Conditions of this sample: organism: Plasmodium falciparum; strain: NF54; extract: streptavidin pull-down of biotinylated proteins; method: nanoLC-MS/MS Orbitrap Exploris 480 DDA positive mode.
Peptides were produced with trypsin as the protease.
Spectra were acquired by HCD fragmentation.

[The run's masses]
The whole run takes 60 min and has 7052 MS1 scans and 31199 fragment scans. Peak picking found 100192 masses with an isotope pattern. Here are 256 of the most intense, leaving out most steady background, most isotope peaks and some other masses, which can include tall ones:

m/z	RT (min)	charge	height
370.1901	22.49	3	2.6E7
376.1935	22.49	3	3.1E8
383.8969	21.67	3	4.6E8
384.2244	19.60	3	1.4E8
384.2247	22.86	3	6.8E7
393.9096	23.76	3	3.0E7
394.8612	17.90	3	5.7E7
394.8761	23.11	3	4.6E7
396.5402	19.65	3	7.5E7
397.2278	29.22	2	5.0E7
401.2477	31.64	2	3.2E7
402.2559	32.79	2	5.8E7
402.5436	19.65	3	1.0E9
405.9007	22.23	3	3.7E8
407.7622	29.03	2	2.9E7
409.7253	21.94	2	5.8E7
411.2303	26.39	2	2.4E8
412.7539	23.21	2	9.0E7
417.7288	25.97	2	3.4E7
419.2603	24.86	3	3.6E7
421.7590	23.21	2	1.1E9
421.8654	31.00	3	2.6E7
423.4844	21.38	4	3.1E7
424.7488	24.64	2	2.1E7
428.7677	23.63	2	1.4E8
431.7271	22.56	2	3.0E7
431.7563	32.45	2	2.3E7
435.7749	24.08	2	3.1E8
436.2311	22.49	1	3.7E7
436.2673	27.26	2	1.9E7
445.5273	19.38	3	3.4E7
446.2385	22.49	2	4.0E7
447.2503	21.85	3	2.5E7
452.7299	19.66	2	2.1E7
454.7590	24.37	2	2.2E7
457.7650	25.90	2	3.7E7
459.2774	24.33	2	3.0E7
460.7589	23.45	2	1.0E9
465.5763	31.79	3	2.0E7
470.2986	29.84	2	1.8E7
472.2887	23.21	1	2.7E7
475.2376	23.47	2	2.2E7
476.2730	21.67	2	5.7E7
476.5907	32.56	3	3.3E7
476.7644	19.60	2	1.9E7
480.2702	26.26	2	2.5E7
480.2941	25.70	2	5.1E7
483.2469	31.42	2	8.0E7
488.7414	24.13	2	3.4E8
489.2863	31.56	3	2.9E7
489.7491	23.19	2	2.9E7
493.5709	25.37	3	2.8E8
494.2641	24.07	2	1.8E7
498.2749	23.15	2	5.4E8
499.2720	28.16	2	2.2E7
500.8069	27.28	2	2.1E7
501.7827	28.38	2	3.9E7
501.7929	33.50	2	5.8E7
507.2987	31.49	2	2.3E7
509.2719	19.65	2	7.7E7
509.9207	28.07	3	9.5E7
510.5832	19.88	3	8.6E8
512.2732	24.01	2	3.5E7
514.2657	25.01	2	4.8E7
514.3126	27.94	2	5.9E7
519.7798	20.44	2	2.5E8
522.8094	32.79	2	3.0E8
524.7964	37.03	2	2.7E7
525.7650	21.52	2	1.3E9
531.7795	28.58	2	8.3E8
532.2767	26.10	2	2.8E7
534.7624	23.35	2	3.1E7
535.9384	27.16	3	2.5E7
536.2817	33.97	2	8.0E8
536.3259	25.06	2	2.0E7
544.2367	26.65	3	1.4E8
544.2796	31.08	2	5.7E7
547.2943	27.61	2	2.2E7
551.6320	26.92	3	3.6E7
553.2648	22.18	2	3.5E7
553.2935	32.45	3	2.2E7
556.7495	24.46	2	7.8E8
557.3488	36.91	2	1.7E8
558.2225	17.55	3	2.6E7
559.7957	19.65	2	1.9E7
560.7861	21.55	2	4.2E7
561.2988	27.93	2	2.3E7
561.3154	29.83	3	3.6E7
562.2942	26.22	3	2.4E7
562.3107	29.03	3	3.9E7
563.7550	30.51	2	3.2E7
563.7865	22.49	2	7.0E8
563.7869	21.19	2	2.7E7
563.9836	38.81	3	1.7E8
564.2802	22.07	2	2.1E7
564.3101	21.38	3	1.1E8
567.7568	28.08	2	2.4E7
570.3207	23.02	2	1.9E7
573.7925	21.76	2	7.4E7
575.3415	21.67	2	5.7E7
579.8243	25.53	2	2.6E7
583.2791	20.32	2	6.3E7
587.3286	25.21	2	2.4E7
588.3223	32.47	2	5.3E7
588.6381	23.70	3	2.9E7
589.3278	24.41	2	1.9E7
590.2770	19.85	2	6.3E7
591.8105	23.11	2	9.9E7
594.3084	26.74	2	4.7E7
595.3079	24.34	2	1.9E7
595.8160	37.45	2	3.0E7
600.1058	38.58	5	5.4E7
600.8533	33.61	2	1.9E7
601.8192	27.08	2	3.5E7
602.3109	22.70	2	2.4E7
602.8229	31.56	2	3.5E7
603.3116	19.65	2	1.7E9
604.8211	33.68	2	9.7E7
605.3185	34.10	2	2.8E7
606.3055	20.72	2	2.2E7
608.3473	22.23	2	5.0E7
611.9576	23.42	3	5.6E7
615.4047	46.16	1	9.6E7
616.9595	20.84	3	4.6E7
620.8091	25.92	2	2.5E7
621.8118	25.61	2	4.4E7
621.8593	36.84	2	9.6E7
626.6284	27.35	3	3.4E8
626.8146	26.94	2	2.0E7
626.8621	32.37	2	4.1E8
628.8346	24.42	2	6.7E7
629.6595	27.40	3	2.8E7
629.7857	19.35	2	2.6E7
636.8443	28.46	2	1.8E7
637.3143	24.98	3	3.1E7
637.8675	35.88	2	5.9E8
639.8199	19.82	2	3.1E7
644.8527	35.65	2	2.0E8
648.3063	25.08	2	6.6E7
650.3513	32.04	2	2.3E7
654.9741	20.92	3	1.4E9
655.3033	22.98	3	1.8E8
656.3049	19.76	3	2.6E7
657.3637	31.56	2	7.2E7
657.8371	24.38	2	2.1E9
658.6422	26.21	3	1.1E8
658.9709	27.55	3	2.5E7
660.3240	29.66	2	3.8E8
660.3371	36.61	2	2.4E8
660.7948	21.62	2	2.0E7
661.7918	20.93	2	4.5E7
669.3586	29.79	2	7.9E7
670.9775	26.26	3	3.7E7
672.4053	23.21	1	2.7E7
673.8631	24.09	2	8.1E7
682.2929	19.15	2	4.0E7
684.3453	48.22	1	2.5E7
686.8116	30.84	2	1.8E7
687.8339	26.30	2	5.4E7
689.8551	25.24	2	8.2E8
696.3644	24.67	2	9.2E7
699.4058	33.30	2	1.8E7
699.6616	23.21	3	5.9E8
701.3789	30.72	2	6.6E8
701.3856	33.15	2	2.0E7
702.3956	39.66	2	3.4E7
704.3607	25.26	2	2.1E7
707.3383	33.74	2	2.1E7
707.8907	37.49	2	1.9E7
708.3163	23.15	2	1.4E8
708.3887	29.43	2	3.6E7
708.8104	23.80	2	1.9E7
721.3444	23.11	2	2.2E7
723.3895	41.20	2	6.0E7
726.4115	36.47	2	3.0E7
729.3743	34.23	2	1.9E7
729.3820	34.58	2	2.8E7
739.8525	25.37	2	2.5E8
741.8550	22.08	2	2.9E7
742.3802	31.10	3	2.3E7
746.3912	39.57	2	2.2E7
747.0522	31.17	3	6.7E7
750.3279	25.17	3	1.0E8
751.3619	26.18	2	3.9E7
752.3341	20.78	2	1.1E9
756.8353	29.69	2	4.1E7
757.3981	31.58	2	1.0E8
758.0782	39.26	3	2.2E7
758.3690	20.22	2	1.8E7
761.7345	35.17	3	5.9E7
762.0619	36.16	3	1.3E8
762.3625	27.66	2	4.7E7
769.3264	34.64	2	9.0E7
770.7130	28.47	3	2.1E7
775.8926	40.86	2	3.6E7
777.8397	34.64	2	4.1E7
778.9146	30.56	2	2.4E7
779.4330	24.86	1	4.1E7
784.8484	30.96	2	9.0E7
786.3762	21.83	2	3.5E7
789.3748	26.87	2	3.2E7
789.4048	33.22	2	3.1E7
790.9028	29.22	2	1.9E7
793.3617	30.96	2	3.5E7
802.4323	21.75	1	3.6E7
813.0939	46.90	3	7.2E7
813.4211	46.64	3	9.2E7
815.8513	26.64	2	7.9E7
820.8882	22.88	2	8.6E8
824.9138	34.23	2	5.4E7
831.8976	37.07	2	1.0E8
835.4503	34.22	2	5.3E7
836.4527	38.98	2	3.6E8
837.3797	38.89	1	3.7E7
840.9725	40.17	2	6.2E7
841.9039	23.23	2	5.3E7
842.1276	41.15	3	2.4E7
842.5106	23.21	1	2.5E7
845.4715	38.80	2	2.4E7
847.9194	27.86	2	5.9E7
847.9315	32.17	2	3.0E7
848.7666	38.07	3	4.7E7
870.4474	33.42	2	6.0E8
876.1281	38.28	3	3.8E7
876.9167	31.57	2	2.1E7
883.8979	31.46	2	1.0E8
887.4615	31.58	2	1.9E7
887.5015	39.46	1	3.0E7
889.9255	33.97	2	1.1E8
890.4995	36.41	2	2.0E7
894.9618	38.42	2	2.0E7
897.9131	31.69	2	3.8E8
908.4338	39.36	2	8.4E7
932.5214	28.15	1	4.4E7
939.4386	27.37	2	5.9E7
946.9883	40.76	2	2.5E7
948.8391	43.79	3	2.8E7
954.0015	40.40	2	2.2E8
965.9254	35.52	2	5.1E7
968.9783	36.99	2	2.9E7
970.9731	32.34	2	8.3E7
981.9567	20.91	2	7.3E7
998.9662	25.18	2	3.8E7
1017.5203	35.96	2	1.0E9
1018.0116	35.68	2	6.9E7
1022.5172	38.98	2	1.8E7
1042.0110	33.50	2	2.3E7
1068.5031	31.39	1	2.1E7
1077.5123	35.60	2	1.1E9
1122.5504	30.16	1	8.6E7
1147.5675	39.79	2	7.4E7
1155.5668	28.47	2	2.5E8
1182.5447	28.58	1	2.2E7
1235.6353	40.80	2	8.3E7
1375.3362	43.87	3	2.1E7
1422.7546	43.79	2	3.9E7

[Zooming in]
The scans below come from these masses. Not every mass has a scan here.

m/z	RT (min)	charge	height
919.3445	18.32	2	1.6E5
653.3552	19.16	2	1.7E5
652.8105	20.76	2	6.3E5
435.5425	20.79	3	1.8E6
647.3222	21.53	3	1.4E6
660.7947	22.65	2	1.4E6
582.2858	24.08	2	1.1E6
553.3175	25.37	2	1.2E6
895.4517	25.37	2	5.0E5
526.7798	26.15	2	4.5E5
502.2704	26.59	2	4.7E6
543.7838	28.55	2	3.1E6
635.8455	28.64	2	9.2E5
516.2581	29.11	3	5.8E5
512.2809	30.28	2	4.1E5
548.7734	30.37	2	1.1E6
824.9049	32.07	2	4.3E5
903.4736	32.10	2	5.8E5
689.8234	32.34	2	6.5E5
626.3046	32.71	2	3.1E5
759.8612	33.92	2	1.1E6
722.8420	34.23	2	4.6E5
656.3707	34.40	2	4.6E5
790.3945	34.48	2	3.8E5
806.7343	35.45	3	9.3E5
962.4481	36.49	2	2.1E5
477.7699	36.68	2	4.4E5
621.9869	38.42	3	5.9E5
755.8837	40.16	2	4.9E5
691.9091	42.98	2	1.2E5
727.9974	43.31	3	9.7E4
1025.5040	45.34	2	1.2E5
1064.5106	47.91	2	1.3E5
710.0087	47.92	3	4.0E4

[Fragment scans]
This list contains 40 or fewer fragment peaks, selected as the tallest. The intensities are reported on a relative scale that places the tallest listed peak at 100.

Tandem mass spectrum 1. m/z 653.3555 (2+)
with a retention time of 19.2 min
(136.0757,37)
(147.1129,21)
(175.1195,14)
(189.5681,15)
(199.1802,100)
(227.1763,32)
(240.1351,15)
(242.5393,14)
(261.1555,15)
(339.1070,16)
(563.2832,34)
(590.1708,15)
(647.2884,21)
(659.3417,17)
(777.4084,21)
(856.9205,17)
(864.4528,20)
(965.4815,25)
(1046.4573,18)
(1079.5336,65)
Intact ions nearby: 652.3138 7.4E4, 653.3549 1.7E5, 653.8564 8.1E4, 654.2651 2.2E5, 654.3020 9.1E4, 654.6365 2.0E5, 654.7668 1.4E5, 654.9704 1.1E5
Marked peaks:
147.1129,y1 +K
261.1555,y2 +N
563.2832,y5 +SSQ
777.4084,y7 +TI
864.4528,y8 +S
965.4815,y9 +T
1079.5336,y10 +N
227.1763,b2 +II
659.3417,y6-17
199.1802,a2
Potential peptides:
- IINTSTISSQNK 0.99

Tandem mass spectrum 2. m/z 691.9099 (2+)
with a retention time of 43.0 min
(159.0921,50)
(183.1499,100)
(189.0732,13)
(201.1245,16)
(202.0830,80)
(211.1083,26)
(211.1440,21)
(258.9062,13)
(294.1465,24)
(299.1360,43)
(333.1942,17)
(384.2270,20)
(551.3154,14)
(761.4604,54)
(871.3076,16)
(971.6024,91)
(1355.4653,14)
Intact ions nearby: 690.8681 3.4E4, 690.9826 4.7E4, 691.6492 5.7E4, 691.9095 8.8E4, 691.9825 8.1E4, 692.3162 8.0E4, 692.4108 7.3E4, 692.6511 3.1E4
Marked peaks:
551.3154,y5
761.4604,y7 +PI
971.6024,y9 +PL
202.0830,b2 +SN
299.1360,b3 +P
183.1499,internal PI-28
201.1245,internal SI
211.1440,internal PI
Potential peptides:
- SNPIPLPIGSIFK 0.90

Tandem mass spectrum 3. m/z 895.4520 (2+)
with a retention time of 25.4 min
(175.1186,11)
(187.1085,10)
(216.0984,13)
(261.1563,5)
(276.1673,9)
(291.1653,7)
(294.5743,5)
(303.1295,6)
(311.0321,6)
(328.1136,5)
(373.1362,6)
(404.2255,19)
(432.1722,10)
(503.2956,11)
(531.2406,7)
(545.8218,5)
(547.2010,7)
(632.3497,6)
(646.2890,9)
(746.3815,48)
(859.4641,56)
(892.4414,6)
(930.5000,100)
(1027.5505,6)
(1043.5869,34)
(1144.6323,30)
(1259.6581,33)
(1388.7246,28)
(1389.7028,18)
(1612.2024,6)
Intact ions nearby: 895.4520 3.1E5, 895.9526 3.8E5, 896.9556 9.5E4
Marked peaks:
175.1186,y1 +R
276.1673,y2 +T
404.2255,y3 +Q
503.2956,y4 +V
746.3815,y6 +NE
859.4641,y7 +L
930.5000,y8 +A
1043.5869,y9 +L
1144.6323,y10 +T
1259.6581,y11 +D
187.1085,b2 +VS
531.2406,b5 +SQE
216.0984,internal SQ
303.1295,internal SSQ
373.1362,internal QED
432.1722,internal SSQE
Potential peptides:
- VSSQEDTLALNEVQTR 0.99

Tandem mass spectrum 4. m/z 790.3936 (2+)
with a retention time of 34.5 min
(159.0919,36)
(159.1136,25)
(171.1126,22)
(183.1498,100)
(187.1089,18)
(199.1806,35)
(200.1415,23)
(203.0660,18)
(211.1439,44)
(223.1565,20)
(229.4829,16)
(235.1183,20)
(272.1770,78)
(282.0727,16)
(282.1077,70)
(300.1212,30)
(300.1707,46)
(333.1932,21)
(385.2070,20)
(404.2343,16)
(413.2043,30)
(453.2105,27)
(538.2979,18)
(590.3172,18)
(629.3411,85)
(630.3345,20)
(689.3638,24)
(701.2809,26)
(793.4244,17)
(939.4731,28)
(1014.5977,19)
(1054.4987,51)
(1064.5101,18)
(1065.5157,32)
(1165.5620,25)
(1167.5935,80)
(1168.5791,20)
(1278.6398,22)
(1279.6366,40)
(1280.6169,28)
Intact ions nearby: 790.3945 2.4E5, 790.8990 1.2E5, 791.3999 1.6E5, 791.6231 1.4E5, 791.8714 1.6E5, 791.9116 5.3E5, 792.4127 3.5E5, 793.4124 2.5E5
Marked peaks:
629.3411,y5
939.4731,y7 +FY
1054.4987,y8 +D
1167.5935,y9 +I
689.3638,y11^2 +PI
203.0660,b2 +DS
300.1212,b3 +P
413.2043,b4 +I
282.1077,b3-18
385.2070,a4
Potential peptides:
- DSPIIDFYPHTFK 0.99

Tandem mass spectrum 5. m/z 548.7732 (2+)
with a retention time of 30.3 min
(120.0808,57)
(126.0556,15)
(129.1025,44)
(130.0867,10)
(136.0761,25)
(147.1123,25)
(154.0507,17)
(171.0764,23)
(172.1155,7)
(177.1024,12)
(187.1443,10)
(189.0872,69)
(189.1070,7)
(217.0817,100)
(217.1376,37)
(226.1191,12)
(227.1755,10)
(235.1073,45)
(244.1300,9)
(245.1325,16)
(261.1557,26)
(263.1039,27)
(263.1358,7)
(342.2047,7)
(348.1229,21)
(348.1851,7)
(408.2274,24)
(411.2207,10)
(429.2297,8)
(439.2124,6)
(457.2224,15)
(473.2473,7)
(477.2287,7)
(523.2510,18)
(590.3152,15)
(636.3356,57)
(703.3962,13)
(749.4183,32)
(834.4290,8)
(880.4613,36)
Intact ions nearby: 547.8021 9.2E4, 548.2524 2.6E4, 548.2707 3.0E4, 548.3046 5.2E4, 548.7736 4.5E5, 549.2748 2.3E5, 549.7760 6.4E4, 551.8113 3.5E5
Marked peaks:
147.1123,y1 +K
261.1557,y2 +N
408.2274,y3 +F
523.2510,y4 +D
636.3356,y5 +L
749.4183,y6 +I
880.4613,y7 +M
217.0817,b2 +SE
348.1229,b3 +M
129.1025,y1-18
130.0867,y1-17
244.1300,y2-17
189.0872,a2
217.1376,internal MI-28
227.1755,internal IL
235.1073,internal DF-28
245.1325,internal MI
263.1039,internal DF
342.2047,internal ILD
120.0808,Imm-F
Potential peptides:
- SEMILDFNK 0.99

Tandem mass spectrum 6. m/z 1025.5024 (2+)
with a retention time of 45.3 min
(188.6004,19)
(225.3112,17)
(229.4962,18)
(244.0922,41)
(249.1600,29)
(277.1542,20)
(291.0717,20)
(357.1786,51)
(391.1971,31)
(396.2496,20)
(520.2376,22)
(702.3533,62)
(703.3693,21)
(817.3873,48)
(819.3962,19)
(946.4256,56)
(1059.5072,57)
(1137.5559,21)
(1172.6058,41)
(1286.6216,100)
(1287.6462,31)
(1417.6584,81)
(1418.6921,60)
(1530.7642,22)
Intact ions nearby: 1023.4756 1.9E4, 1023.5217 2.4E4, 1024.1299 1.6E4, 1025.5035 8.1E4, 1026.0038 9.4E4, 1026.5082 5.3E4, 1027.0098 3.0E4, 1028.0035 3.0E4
Marked peaks:
702.3533,y6
817.3873,y7 +N(deam)
946.4256,y8 +E
1059.5072,y9 +L
1172.6058,y10 +L
1286.6216,y11 +N
1417.6584,y12 +M
1530.7642,y13 +L
277.1542,b2 +YI
391.1971,b3 +N
520.2376,b4 +E
249.1600,a2
244.0922,internal NE
357.1786,internal INE
Potential peptides:
- YINELMNLLEN(deam)GLNNER 0.98

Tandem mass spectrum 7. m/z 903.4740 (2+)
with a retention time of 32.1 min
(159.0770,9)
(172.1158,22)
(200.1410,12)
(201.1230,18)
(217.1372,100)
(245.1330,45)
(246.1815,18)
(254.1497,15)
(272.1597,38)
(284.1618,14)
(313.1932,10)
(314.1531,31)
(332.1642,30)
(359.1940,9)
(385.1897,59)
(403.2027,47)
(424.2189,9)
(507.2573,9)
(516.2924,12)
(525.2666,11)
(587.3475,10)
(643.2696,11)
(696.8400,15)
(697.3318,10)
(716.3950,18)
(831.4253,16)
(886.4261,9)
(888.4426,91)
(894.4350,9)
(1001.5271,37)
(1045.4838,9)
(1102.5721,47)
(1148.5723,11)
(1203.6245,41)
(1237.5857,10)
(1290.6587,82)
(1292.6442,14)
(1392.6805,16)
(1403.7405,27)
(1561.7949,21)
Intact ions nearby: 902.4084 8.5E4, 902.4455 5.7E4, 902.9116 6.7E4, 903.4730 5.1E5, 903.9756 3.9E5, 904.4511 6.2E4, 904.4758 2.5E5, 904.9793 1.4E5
Marked peaks:
246.1815,y2 +VK
587.3475,y5 +NNI
716.3950,y6 +E
831.4253,y7 +D
888.4426,y8 +G
1001.5271,y9 +I
1102.5721,y10 +T
1203.6245,y11 +T
1290.6587,y12 +S
1403.7405,y13 +L
1561.7949,y15 +SA
245.1330,b2 +MI
332.1642,b3 +S
403.2027,b4 +A
516.2924,b5 +L
314.1531,b3-18
385.1897,b4-18
217.1372,a2
159.0770,internal SA
201.1230,internal IS
254.1497,internal ISA-18
272.1597,internal ISA
359.1940,internal SALS
Potential peptides:
- MISALSTTIGDENNIVK 0.99

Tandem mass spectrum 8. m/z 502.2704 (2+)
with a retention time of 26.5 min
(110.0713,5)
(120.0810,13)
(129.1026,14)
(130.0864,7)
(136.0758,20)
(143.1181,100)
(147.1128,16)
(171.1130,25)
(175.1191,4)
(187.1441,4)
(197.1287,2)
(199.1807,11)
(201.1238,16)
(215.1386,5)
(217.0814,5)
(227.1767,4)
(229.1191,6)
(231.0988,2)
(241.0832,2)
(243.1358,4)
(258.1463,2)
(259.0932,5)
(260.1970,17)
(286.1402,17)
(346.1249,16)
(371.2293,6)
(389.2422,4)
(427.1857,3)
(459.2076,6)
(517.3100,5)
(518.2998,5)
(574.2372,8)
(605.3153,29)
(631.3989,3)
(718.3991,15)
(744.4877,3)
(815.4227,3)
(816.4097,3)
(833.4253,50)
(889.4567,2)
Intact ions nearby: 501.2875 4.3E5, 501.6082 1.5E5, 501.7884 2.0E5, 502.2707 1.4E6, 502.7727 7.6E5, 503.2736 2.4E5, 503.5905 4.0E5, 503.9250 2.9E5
Marked peaks:
147.1128,y1 +K
260.1970,y2 +I
389.2422,y3 +E
605.3153,y5 +SE
718.3991,y6 +I
833.4253,y7 +D
171.1130,b2 +GL
286.1402,b3 +D
129.1026,y1-18
130.0864,y1-17
371.2293,y3-18
815.4227,y7-18
143.1181,a2
258.1463,a3
201.1238,internal IS
215.1386,internal EI-28
217.0814,internal SE
229.1191,internal LD
231.0988,internal EE-28
241.0832,internal EE-18
243.1358,internal EI
259.0932,internal EE
346.1249,internal SEE
459.2076,internal ISEE
Potential peptides:
- GLDISEEIK 0.99

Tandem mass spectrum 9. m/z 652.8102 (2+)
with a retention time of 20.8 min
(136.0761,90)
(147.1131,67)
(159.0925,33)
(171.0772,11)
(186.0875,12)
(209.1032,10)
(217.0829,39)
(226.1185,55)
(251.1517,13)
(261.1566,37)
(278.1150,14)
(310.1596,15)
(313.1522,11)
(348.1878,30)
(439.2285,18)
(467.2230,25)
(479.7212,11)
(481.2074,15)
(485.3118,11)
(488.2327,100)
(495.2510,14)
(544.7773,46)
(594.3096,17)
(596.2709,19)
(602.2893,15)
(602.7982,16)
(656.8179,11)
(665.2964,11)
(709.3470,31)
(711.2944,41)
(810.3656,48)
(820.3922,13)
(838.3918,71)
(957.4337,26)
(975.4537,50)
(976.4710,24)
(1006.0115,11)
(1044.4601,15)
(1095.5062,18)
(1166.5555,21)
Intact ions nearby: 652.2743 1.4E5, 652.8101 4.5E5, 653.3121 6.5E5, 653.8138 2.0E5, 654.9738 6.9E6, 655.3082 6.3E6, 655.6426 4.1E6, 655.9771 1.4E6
Marked peaks:
147.1131,y1 +K
261.1566,y2 +N
348.1878,y3 +S
495.2510,y4 +F
709.3470,y6 +DV
838.3918,y7 +E
975.4537,y8 +H
488.2327,y8^2
544.7773,y9^2 +I
602.2893,y10^2 +D
217.0829,b2 +TD
467.2230,b4 +IH
596.2709,b5 +E
711.2944,b6 +D
810.3656,b7 +V
957.4337,b8 +F
1044.4601,b9 +S
820.3922,y7-18
479.7212,y8-17^2
439.2285,a4
251.1517,internal IH
481.2074,internal HEDV
Potential peptides:
- TDIHEDVFSNK 0.99

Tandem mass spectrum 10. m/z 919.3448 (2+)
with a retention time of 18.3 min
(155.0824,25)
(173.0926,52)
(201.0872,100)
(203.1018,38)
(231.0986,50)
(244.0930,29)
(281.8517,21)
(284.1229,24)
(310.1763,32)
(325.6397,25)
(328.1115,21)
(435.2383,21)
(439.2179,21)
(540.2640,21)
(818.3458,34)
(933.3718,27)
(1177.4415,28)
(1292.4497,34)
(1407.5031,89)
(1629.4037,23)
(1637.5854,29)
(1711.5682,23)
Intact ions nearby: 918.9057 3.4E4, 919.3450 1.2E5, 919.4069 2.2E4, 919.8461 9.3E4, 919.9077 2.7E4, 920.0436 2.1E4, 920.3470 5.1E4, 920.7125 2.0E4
Marked peaks:
310.1763,y2 +YK
439.2179,y3 +E
540.2640,y4 +T
818.3458,y6 +DY
933.3718,y7 +D
1177.4415,y9 +DE
1407.5031,y11 +DD
1637.5854,y13 +TE
201.0872,b2 +AE
284.1229,b3-18
173.0926,a2
203.1018,internal ET-28
231.0986,internal ET
Potential peptides:
- AETEDDDEDDYTEYK 0.99

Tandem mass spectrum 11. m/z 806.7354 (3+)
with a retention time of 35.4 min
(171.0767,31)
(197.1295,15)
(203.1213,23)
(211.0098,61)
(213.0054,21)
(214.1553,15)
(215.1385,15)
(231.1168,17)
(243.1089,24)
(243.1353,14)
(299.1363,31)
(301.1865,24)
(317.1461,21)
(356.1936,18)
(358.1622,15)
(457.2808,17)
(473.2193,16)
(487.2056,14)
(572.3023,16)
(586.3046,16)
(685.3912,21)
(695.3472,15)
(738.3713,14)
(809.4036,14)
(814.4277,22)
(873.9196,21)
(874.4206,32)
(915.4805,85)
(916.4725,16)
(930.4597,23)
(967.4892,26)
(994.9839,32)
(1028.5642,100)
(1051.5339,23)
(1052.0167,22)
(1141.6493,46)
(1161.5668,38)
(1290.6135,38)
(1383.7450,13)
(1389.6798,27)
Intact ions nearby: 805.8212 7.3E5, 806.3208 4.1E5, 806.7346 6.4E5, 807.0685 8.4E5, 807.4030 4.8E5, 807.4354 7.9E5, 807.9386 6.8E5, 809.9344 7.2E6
Marked peaks:
967.4892,y8
1161.5668,y10 +GH
1290.6135,y11 +E
1389.6798,y12 +V
695.3472,y12^2
809.4036,y14^2 +DI
873.9196,y15^2 +E
930.4597,y16^2 +I
994.9839,y17^2 +E
1051.5339,y18^2 +I
317.1461,b3 +STQ
171.0767,b2-18
299.1363,b3-18
358.1622,internal IED
487.2056,internal EIED
874.4206,y15^2 iso1
Potential peptides:
- STQIEIEDIVEGHNFSETLTR 0.90

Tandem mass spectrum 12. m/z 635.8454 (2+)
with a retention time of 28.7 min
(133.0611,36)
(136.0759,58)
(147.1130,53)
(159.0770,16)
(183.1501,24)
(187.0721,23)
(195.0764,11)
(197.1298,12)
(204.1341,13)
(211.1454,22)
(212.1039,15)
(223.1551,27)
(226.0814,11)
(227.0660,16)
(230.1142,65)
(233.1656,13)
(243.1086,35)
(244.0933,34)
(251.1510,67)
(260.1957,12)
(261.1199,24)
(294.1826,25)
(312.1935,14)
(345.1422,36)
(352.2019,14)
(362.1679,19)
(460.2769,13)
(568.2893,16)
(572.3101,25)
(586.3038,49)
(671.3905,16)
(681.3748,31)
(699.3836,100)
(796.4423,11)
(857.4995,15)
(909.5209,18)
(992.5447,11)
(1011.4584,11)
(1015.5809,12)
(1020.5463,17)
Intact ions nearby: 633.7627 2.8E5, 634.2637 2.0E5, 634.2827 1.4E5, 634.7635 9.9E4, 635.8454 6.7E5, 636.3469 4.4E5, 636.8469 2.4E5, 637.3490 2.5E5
Marked peaks:
133.0611,y1 +N
261.1199,y2 +Q
362.1679,y3 +T
572.3101,y5 +PI
1020.5463,y9
251.1510,b2 +LH
352.2019,b3 +T
586.3038,b5 +YA
699.3836,b6 +L
796.4423,b7 +P
909.5209,b8 +I
243.1086,y2-18
244.0933,y2-17
345.1422,y3-17
568.2893,b5-18
681.3748,b6-18
223.1551,a2
671.3905,a6
183.1501,internal LP-28
211.1454,internal LP
212.1039,internal TQ-18
230.1142,internal TQ
294.1826,internal PIT-18
312.1935,internal PIT
136.0759,Imm-Y
Potential peptides:
- LHTYALPITQN 0.99

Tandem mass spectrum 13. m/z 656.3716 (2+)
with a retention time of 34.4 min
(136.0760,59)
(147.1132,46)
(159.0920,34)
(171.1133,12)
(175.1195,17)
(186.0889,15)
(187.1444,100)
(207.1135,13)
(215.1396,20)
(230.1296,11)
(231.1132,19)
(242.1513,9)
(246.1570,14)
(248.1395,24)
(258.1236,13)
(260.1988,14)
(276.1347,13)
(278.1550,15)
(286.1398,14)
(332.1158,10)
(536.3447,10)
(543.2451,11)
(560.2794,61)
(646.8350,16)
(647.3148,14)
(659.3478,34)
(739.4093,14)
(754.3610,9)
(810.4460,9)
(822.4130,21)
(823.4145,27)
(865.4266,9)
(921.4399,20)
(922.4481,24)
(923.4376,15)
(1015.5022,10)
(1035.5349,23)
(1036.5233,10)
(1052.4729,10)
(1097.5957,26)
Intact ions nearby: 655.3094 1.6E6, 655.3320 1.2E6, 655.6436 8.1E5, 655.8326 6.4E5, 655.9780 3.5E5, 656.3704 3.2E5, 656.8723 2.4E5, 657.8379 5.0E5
Marked peaks:
147.1132,y1 +K
260.1988,y2 +I
536.3447,y4 +YI
1097.5957,y9
215.1396,b2 +TL
921.4399,b8-18
187.1444,a2
136.0760,Imm-Y
Potential peptides:
- TLSNNFVYIIK 0.90

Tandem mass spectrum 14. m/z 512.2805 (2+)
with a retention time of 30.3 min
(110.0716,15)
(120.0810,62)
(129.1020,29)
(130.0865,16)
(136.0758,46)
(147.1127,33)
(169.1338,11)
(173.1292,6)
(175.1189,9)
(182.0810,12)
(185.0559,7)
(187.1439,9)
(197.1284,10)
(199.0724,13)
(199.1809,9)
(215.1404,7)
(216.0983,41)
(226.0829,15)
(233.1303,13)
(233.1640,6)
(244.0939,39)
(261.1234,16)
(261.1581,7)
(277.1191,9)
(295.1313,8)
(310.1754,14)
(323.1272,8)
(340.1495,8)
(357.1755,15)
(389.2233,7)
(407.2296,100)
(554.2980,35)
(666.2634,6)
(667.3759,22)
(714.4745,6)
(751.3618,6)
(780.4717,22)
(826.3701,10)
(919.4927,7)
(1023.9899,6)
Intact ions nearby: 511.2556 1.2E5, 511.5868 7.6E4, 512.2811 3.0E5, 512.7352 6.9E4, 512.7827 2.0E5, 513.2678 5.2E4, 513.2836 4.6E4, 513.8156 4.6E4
Marked peaks:
147.1127,y1 +K
310.1754,y2 +Y
407.2296,y3 +P
554.2980,y4 +F
667.3759,y5 +L
780.4717,y6 +I
244.0939,b2 +NE
357.1755,b3 +I
129.1020,y1-18
130.0865,y1-17
226.0829,b2-18
340.1495,b3-17
216.0983,a2
233.1303,internal PY-28
233.1640,internal LF-28
261.1234,internal PY
261.1581,internal LF
120.0810,Imm-F
136.0758,Imm-Y
Potential peptides:
- NEILFPYK 0.99

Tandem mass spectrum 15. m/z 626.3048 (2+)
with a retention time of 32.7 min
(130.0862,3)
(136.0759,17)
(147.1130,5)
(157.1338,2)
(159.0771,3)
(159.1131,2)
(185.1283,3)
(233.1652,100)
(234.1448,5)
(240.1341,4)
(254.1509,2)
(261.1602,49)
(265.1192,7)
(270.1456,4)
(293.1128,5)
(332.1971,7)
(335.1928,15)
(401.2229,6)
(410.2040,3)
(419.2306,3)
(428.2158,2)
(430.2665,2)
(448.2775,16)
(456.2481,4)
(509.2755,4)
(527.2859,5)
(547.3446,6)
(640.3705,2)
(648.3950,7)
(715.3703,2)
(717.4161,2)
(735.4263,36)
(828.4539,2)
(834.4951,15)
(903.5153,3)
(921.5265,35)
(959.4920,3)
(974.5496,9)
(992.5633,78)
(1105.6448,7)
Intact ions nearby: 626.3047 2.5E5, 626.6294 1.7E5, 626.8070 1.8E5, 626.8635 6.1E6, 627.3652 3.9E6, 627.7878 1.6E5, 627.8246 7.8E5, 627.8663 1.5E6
Marked peaks:
147.1130,y1 +K
715.3703,y5
828.4539,y6 +I
959.4920,y7 +M
293.1128,b2 +YE
130.0862,y1-17
265.1192,a2
136.0759,Imm-Y
Potential peptides:
- YEMIEYYLK 0.90
Apparently also in the isolation window: FLASVSTVLTSK [z=2] - y2 234.1448, b2 261.1602, b3 332.1971, y3 335.1928, b4 419.2306, y4 448.2775, y5 547.3446, y6 648.3950, y7 735.4263, y8 834.4951, y9 921.5265, y10 992.5633, y11 1105.6448

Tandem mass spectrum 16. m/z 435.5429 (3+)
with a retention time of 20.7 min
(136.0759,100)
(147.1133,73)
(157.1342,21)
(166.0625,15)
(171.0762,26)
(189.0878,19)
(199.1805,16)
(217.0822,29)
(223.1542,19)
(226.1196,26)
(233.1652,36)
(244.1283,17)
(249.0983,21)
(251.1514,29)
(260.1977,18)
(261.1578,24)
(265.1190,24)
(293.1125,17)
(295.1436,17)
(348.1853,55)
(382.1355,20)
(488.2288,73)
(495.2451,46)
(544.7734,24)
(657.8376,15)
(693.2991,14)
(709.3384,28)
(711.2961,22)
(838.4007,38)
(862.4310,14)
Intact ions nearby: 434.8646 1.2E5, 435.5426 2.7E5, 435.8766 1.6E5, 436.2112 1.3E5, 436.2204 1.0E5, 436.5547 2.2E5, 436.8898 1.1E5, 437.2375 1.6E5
The same neutral mass as scan 9, at another charge and at about the same time. Recurring here: that scan's b6, y1, y2, y3, y6, y7, y8^2 and y9^2.
Marked peaks:
147.1133,y1 +K
261.1578,y2 +N
348.1853,y3 +S
709.3384,y6 +DVF
838.4007,y7 +E
488.2288,y8^2 +H
544.7734,y9^2 +I
217.0822,b2 +TD
711.2961,b6
244.1283,y2-17
189.0878,a2
223.1542,internal IH-28
251.1514,internal IH
382.1355,internal HED
Potential peptides:
- TDIHEDVFSNK 0.99

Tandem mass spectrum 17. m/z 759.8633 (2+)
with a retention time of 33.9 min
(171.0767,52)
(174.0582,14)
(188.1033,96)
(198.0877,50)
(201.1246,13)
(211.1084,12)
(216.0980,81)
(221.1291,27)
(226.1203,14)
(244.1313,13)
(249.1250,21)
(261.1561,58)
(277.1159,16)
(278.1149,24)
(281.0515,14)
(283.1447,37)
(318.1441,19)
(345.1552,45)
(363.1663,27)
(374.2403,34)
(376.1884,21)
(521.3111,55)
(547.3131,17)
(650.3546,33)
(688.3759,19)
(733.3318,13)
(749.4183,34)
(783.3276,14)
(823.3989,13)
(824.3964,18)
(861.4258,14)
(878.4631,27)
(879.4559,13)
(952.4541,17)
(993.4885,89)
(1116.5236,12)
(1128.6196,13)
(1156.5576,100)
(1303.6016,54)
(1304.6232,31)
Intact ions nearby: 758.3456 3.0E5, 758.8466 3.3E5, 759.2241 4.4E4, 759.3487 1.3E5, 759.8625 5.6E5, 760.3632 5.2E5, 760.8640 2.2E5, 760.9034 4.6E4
Marked peaks:
261.1561,y2 +NK
374.2403,y3 +L
521.3111,y4 +F
650.3546,y5 +E
749.4183,y6 +V
878.4631,y7 +E
993.4885,y8 +D
1156.5576,y9 +Y
216.0980,b2 +NT
363.1663,b3 +F
244.1313,y2-17
198.0877,b2-18
345.1552,b3-18
188.1033,a2
221.1291,internal TF-28
249.1250,internal TF
376.1884,internal VEF
Potential peptides:
- NTFYDEVEFLNK 0.99

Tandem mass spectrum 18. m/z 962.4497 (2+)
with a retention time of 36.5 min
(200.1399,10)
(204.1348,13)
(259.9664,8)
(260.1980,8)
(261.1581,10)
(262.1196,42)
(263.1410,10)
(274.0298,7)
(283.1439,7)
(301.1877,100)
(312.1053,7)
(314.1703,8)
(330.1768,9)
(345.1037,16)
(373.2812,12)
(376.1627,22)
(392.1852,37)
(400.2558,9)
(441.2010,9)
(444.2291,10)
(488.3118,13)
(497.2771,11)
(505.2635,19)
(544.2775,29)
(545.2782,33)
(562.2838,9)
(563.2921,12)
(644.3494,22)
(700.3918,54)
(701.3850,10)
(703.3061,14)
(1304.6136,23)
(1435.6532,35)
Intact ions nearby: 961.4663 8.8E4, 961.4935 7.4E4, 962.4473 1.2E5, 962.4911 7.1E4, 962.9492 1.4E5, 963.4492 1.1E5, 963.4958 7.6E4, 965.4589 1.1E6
Marked peaks:
260.1980,y2 +LK
373.2812,y3 +I
488.3118,y4 +D
700.3918,y6 +PD
1304.6136,y11
1435.6532,y12 +M
262.1196,b2 +FN
376.1627,b3 +N
441.2010,internal DDIP
Potential peptides:
- FNNIMTC(cam)DDIPDDILK 0.99

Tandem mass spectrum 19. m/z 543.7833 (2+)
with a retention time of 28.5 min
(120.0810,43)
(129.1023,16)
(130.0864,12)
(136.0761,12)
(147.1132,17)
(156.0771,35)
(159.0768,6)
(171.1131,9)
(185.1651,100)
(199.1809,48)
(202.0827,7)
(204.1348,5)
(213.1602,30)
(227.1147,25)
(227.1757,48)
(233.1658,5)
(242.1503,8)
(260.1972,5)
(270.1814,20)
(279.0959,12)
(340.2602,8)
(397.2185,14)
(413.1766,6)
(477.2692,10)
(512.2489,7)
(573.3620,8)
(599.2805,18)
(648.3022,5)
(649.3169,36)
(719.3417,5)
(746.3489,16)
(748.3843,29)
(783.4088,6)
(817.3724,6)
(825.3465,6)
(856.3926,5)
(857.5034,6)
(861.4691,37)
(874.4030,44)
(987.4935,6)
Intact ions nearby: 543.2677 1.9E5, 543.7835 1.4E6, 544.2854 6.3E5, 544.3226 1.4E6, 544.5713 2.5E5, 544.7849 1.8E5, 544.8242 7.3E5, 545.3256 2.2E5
Marked peaks:
817.3724,y5
874.4030,y6 +G
987.4935,y7 +L
213.1602,b2 +VL
270.1814,b3 +G
185.1651,a2
136.0761,Imm-Y
Potential peptides:
- VLGYYC(cam)RR 0.55

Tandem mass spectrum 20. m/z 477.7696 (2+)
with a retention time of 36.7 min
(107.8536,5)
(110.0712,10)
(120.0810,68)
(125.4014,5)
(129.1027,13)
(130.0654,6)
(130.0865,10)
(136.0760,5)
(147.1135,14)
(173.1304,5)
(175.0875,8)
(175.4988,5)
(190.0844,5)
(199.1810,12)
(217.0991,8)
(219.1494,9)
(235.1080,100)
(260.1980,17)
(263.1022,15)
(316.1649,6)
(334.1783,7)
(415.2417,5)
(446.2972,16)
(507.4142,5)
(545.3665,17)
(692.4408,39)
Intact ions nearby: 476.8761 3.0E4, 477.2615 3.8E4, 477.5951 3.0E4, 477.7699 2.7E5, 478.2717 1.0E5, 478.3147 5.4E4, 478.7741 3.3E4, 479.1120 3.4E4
Marked peaks:
147.1135,y1 +K
260.1980,y2 +L
446.2972,y4 +SV
545.3665,y5 +V
692.4408,y6 +F
263.1022,b2 +DF
129.1027,y1-18
130.0865,y1-17
235.1080,a2
316.1649,internal FVS-18
334.1783,internal FVS
120.0810,Imm-F
Potential peptides:
- DFFVSVLK 0.99

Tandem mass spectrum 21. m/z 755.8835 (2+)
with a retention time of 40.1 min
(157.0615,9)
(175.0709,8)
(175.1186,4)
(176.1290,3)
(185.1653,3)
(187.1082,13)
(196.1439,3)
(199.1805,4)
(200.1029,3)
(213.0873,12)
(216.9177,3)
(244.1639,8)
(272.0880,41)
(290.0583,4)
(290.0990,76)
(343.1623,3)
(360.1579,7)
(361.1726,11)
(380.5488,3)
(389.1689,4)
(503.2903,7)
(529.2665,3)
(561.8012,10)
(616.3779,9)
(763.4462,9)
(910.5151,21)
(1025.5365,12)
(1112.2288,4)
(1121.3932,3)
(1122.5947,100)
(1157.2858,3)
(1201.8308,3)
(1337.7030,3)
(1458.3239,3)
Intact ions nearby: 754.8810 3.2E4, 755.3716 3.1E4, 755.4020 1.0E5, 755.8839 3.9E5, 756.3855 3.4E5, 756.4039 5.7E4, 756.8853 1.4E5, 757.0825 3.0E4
Marked peaks:
175.1186,y1 +R
503.2903,y4 +NIT
616.3779,y5 +L
763.4462,y6 +F
910.5151,y7 +F
1025.5365,y8 +D
1122.5947,y9 +P
561.8012,y9^2
175.0709,b2 +SS
290.0990,b3 +D
389.1689,b4 +V
157.0615,b2-18
272.0880,b3-18
361.1726,a4
213.0873,internal PD
360.1579,internal PDF
Potential peptides:
- SSDVPDFFLNITR 0.99

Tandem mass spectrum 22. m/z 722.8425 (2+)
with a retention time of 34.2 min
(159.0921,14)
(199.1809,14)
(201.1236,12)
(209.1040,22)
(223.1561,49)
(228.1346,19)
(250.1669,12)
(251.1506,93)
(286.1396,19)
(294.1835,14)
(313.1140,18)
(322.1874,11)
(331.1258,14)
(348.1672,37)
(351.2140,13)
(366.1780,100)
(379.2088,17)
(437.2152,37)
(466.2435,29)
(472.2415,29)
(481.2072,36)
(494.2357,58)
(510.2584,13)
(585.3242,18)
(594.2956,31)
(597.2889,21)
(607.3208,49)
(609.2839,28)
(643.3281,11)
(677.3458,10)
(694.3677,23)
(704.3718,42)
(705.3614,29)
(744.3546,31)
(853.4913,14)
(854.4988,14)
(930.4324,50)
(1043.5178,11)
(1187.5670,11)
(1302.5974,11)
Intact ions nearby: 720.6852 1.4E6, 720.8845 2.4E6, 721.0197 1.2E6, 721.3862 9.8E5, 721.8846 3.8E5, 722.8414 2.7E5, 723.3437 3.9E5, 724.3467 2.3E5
Marked peaks:
294.1835,y2 +FK
510.2584,y4 +SE
597.2889,y5 +S
744.3546,y6 +F
930.4324,y7 +W
1043.5178,y8 +I
1187.5670,y10 +GS
594.2956,y10^2
1302.5974,y11 +D
159.0921,Imm-W
Potential peptides:
- AADGSIWFSSEFK 0.99

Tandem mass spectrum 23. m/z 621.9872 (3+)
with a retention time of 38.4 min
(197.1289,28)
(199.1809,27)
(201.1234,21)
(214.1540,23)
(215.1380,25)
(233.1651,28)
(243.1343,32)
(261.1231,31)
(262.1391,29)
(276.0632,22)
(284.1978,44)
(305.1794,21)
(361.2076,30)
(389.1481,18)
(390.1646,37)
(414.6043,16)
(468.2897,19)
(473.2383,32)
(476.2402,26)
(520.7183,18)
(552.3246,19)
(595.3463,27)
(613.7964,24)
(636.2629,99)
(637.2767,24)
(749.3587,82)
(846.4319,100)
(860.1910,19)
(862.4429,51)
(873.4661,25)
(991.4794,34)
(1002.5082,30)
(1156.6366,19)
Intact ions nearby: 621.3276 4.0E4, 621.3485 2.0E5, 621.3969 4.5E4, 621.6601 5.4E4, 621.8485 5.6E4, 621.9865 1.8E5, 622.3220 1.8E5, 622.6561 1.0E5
Marked peaks:
262.1391,y2 +DK
361.2076,y3 +V
476.2402,y4 +D
636.2629,y5 +C(cam)
749.3587,y6 +L
862.4429,y7 +L
991.4794,y8 +E
873.4661,b7
1002.5082,b8 +E
595.3463,b5-18
215.1380,internal LE-28
243.1343,internal LE
261.1231,internal PY
276.0632,internal C(cam)D
389.1481,internal LC(cam)D
390.1646,internal PYE
Potential peptides:
- EKLELPYELLC(cam)DVDK 0.99

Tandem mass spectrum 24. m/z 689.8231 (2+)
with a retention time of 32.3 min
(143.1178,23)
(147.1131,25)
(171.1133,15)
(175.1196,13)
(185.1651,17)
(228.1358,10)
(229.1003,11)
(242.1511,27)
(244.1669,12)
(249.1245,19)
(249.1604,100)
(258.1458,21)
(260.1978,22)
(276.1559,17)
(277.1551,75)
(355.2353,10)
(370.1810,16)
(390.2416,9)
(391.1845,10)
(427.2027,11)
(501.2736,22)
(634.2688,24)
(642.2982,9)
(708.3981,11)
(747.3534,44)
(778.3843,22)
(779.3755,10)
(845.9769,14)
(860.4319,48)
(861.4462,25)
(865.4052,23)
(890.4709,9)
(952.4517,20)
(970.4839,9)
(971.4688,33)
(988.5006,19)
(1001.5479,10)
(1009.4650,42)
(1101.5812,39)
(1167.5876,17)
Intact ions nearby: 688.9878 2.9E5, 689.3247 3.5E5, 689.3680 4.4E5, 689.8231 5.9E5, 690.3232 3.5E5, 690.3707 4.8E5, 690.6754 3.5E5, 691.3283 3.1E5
Marked peaks:
147.1131,y1 +K
260.1978,y2 +I
778.3843,y7
865.4052,y8 +S
952.4517,y9 +S
1009.4650,y10 +G
370.1810,b3 +C(pyrocam)II
427.2027,b4 +G
229.1003,a2
258.1458,internal IGS
Potential peptides:
- C(pyrocam)IIGSSGMQSDIK 0.70

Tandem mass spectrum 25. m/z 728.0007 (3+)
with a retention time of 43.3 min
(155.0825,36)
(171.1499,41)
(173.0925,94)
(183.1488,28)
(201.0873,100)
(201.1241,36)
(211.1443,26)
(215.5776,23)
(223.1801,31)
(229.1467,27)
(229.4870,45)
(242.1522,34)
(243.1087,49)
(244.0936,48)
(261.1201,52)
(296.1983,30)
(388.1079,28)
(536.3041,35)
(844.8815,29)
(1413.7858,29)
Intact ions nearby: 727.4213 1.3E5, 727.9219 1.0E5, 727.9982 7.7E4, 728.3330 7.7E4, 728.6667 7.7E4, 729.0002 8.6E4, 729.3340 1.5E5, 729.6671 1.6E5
Marked peaks: none
Potential peptides: no peptide assigned

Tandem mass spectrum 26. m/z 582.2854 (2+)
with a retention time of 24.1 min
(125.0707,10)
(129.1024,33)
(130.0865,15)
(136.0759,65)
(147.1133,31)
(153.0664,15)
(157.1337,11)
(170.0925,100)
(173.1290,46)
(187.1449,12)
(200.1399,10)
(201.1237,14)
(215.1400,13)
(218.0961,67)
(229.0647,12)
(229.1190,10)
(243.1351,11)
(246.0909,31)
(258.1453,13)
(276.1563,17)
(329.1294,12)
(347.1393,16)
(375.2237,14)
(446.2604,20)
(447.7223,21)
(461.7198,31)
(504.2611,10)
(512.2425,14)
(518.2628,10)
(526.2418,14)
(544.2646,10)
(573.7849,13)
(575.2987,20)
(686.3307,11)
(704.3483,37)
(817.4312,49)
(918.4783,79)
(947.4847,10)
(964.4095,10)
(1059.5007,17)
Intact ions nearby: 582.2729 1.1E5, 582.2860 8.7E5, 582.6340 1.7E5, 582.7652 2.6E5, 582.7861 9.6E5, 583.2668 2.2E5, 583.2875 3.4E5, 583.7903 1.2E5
Marked peaks:
147.1133,y1 +K
276.1563,y2 +E
375.2237,y3 +V
446.2604,y4 +A
575.2987,y5 +E
704.3483,y6 +E
817.4312,y7 +L
918.4783,y8 +T
246.0909,b2 +NM
347.1393,b3 +T
129.1024,y1-18
130.0865,y1-17
258.1453,y2-18
686.3307,y6-18
229.0647,b2-17
329.1294,b3-18
218.0961,a2
187.1449,internal TL-28
201.1237,internal VE-28
215.1400,internal TL
229.1190,internal VE
243.1351,internal LE
Potential peptides:
- NMTLEEAVEK 0.99

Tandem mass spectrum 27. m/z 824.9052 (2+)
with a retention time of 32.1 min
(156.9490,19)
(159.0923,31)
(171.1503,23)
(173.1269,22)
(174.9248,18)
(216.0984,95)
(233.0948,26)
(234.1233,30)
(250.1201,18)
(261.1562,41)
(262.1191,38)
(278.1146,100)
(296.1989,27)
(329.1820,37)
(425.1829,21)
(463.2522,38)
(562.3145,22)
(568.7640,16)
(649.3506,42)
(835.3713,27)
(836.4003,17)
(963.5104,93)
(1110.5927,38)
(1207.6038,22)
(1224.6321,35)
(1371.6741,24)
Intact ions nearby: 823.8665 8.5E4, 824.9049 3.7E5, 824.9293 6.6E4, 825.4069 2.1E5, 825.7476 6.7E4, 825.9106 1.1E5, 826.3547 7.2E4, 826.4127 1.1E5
Marked peaks:
261.1562,y2 +NK
463.2522,y4 +TT
562.3145,y5 +V
649.3506,y6 +S
963.5104,y9 +SNI
1110.5927,y10 +F
1224.6321,y11 +N
1371.6741,y12 +F
278.1146,b2 +YN
425.1829,b3 +F
1207.6038,y11-17
250.1201,a2
216.0984,internal TN
234.1233,internal NF-28
262.1191,internal NF
Potential peptides:
- YNFNFSNISVTTNK 0.99

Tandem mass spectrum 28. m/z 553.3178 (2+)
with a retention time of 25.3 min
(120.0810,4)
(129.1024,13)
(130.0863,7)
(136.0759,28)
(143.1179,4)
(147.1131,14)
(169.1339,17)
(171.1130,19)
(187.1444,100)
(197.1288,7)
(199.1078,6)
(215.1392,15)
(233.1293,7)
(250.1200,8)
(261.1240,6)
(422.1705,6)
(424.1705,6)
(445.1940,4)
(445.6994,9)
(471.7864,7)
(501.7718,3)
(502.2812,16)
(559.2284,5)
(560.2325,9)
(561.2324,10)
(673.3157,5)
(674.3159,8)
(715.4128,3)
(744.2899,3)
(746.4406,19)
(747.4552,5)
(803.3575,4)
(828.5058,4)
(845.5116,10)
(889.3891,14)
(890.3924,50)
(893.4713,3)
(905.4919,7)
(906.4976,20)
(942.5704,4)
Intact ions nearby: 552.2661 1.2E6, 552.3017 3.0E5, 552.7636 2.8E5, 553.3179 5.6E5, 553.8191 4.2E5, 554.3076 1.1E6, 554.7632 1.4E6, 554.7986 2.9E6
Marked peaks:
147.1131,y1 +K
746.4406,y7
845.5116,y8 +V
942.5704,y9 +P
471.7864,y9^2
261.1240,b2 +YP
129.1024,y1-18
130.0863,y1-17
233.1293,a2
136.0759,Imm-Y
Potential peptides:
- YPVSSVNVIK 0.90

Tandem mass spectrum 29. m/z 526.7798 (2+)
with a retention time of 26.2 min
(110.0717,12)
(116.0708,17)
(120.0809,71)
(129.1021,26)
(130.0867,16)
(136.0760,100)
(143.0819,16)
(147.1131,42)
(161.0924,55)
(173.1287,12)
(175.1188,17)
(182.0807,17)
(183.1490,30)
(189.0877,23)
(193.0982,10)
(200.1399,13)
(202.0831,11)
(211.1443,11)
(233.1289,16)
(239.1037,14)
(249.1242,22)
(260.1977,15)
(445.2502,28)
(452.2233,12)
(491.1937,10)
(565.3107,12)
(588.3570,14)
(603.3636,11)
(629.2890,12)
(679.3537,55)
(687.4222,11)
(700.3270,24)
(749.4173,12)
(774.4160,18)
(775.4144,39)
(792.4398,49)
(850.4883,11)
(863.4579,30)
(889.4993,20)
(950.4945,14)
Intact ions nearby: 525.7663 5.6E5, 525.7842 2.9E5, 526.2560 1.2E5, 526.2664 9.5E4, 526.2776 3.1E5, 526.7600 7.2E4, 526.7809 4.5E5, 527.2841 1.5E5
Marked peaks:
175.1188,y1 +R
452.2233,y3 +YN
565.3107,y4 +L
679.3537,y5 +N
792.4398,y6 +L
889.4993,y7 +P
445.2502,y7^2
775.4144,y6-17
233.1289,a2
136.0760,Imm-Y
Potential peptides:
- YPLNLYNR 0.99

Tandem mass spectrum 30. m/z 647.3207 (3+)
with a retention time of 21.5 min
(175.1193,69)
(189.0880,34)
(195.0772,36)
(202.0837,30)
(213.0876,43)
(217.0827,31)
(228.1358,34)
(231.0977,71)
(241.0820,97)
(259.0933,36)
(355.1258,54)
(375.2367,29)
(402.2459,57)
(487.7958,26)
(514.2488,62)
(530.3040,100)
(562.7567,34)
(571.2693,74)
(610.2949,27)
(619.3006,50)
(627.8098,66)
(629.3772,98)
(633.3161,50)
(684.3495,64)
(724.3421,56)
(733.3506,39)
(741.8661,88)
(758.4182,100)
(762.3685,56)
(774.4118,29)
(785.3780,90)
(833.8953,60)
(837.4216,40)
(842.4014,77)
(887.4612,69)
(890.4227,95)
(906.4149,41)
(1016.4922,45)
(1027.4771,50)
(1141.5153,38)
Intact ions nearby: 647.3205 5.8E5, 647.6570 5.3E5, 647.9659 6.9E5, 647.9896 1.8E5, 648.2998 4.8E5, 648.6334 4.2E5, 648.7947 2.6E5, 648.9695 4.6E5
Marked peaks:
175.1193,y1 +R
402.2459,y3 +NI
530.3040,y4 +Q
629.3772,y5 +V
758.4182,y6 +E
887.4612,y7 +E
1016.4922,y8 +E
189.0880,b2 +ST
610.2949,b6
724.3421,b7 +N
837.4216,b8 +L
Potential peptides:
- STINHGNLSEEEVQNIR 0.99
Apparently also in the isolation window: EENSDLLNHQEEEISR [z=3] - b2 259.0933, y3 375.2367, y6 762.3685, y7 890.4227, y8 1027.4771

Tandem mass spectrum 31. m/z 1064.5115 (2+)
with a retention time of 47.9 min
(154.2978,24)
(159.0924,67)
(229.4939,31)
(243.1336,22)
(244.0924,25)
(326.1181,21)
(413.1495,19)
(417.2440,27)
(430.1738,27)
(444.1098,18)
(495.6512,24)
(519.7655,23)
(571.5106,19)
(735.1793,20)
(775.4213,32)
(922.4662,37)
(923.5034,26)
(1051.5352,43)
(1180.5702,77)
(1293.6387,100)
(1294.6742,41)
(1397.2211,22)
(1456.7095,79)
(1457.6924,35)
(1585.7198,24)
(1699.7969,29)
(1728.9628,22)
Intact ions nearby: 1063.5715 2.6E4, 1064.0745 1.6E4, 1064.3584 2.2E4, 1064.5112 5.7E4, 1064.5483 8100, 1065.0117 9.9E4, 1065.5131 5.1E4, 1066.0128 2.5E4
Marked peaks:
417.2440,y3 +EIR
775.4213,y6 +MNI
922.4662,y7 +F
1051.5352,y8 +E
1180.5702,y9 +E
1293.6387,y10 +L
1456.7095,y11 +Y
1699.7969,y13 +NE
243.1336,b2 +LE
244.0924,internal NE
430.1738,internal EWN
159.0924,Imm-W
Potential peptides:
- LEWNEYLEEFMNIEIR 0.99

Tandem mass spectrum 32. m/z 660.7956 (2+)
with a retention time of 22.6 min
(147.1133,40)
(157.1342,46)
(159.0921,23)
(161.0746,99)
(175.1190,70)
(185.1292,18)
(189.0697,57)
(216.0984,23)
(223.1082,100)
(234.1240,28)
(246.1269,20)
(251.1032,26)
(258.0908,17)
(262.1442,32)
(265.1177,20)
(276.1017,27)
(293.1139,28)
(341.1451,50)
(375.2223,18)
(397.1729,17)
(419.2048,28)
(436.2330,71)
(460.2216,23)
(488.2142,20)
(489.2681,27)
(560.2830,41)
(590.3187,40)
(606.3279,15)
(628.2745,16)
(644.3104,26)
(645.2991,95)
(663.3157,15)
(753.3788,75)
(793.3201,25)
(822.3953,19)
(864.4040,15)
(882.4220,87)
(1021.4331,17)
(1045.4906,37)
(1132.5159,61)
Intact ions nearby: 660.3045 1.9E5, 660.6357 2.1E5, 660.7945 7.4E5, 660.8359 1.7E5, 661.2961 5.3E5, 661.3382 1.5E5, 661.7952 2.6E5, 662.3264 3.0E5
Marked peaks:
147.1133,y1 +K
375.2223,y3 +ID
489.2681,y4 +N
590.3187,y5 +T
753.3788,y6 +Y
882.4220,y7 +E
1045.4906,y8 +Y
1132.5159,y9 +S
189.0697,b2 +GM
276.1017,b3 +S
864.4040,y7-18
258.0908,b3-18
161.0746,a2
216.0984,internal TN
223.1082,internal SY-28
251.1032,internal SY
265.1177,internal YT
293.1139,internal YE
Potential peptides:
- GMSYEYTNIDK 0.99

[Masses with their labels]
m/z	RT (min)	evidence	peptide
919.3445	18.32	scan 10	AETEDDDEDDYTEYK
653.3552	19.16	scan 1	IINTSTISSQNK
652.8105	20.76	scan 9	TDIHEDVFSNK
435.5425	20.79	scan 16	TDIHEDVFSNK
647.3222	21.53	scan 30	STINHGNLSEEEVQNIR
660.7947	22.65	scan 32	GMSYEYTNIDK
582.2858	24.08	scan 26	NMTLEEAVEK
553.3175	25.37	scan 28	YPVSSVNVIK
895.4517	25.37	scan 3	VSSQEDTLALNEVQTR
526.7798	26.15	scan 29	YPLNLYNR
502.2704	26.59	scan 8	GLDISEEIK
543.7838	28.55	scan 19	VLGYYC(cam)RR (uncertain)
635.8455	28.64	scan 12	LHTYALPITQN
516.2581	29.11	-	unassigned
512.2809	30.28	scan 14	NEILFPYK
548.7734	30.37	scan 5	SEMILDFNK
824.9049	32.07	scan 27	YNFNFSNISVTTNK
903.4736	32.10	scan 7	MISALSTTIGDENNIVK
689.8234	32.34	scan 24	C(pyrocam)IIGSSGMQSDIK (uncertain)
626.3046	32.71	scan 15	YEMIEYYLK
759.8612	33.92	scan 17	NTFYDEVEFLNK
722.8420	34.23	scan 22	AADGSIWFSSEFK
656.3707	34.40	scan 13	TLSNNFVYIIK
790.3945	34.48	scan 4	DSPIIDFYPHTFK
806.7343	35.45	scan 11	STQIEIEDIVEGHNFSETLTR
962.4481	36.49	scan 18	FNNIMTC(cam)DDIPDDILK
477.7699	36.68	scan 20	DFFVSVLK
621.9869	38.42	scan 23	EKLELPYELLC(cam)DVDK
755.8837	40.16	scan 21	SSDVPDFFLNITR
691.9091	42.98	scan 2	SNPIPLPIGSIFK
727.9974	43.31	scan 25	unassigned
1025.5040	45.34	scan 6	YINELMNLLEN(deam)GLNNER
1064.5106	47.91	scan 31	LEWNEYLEEFMNIEIR
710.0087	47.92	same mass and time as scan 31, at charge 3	LEWNEYLEEFMNIEIR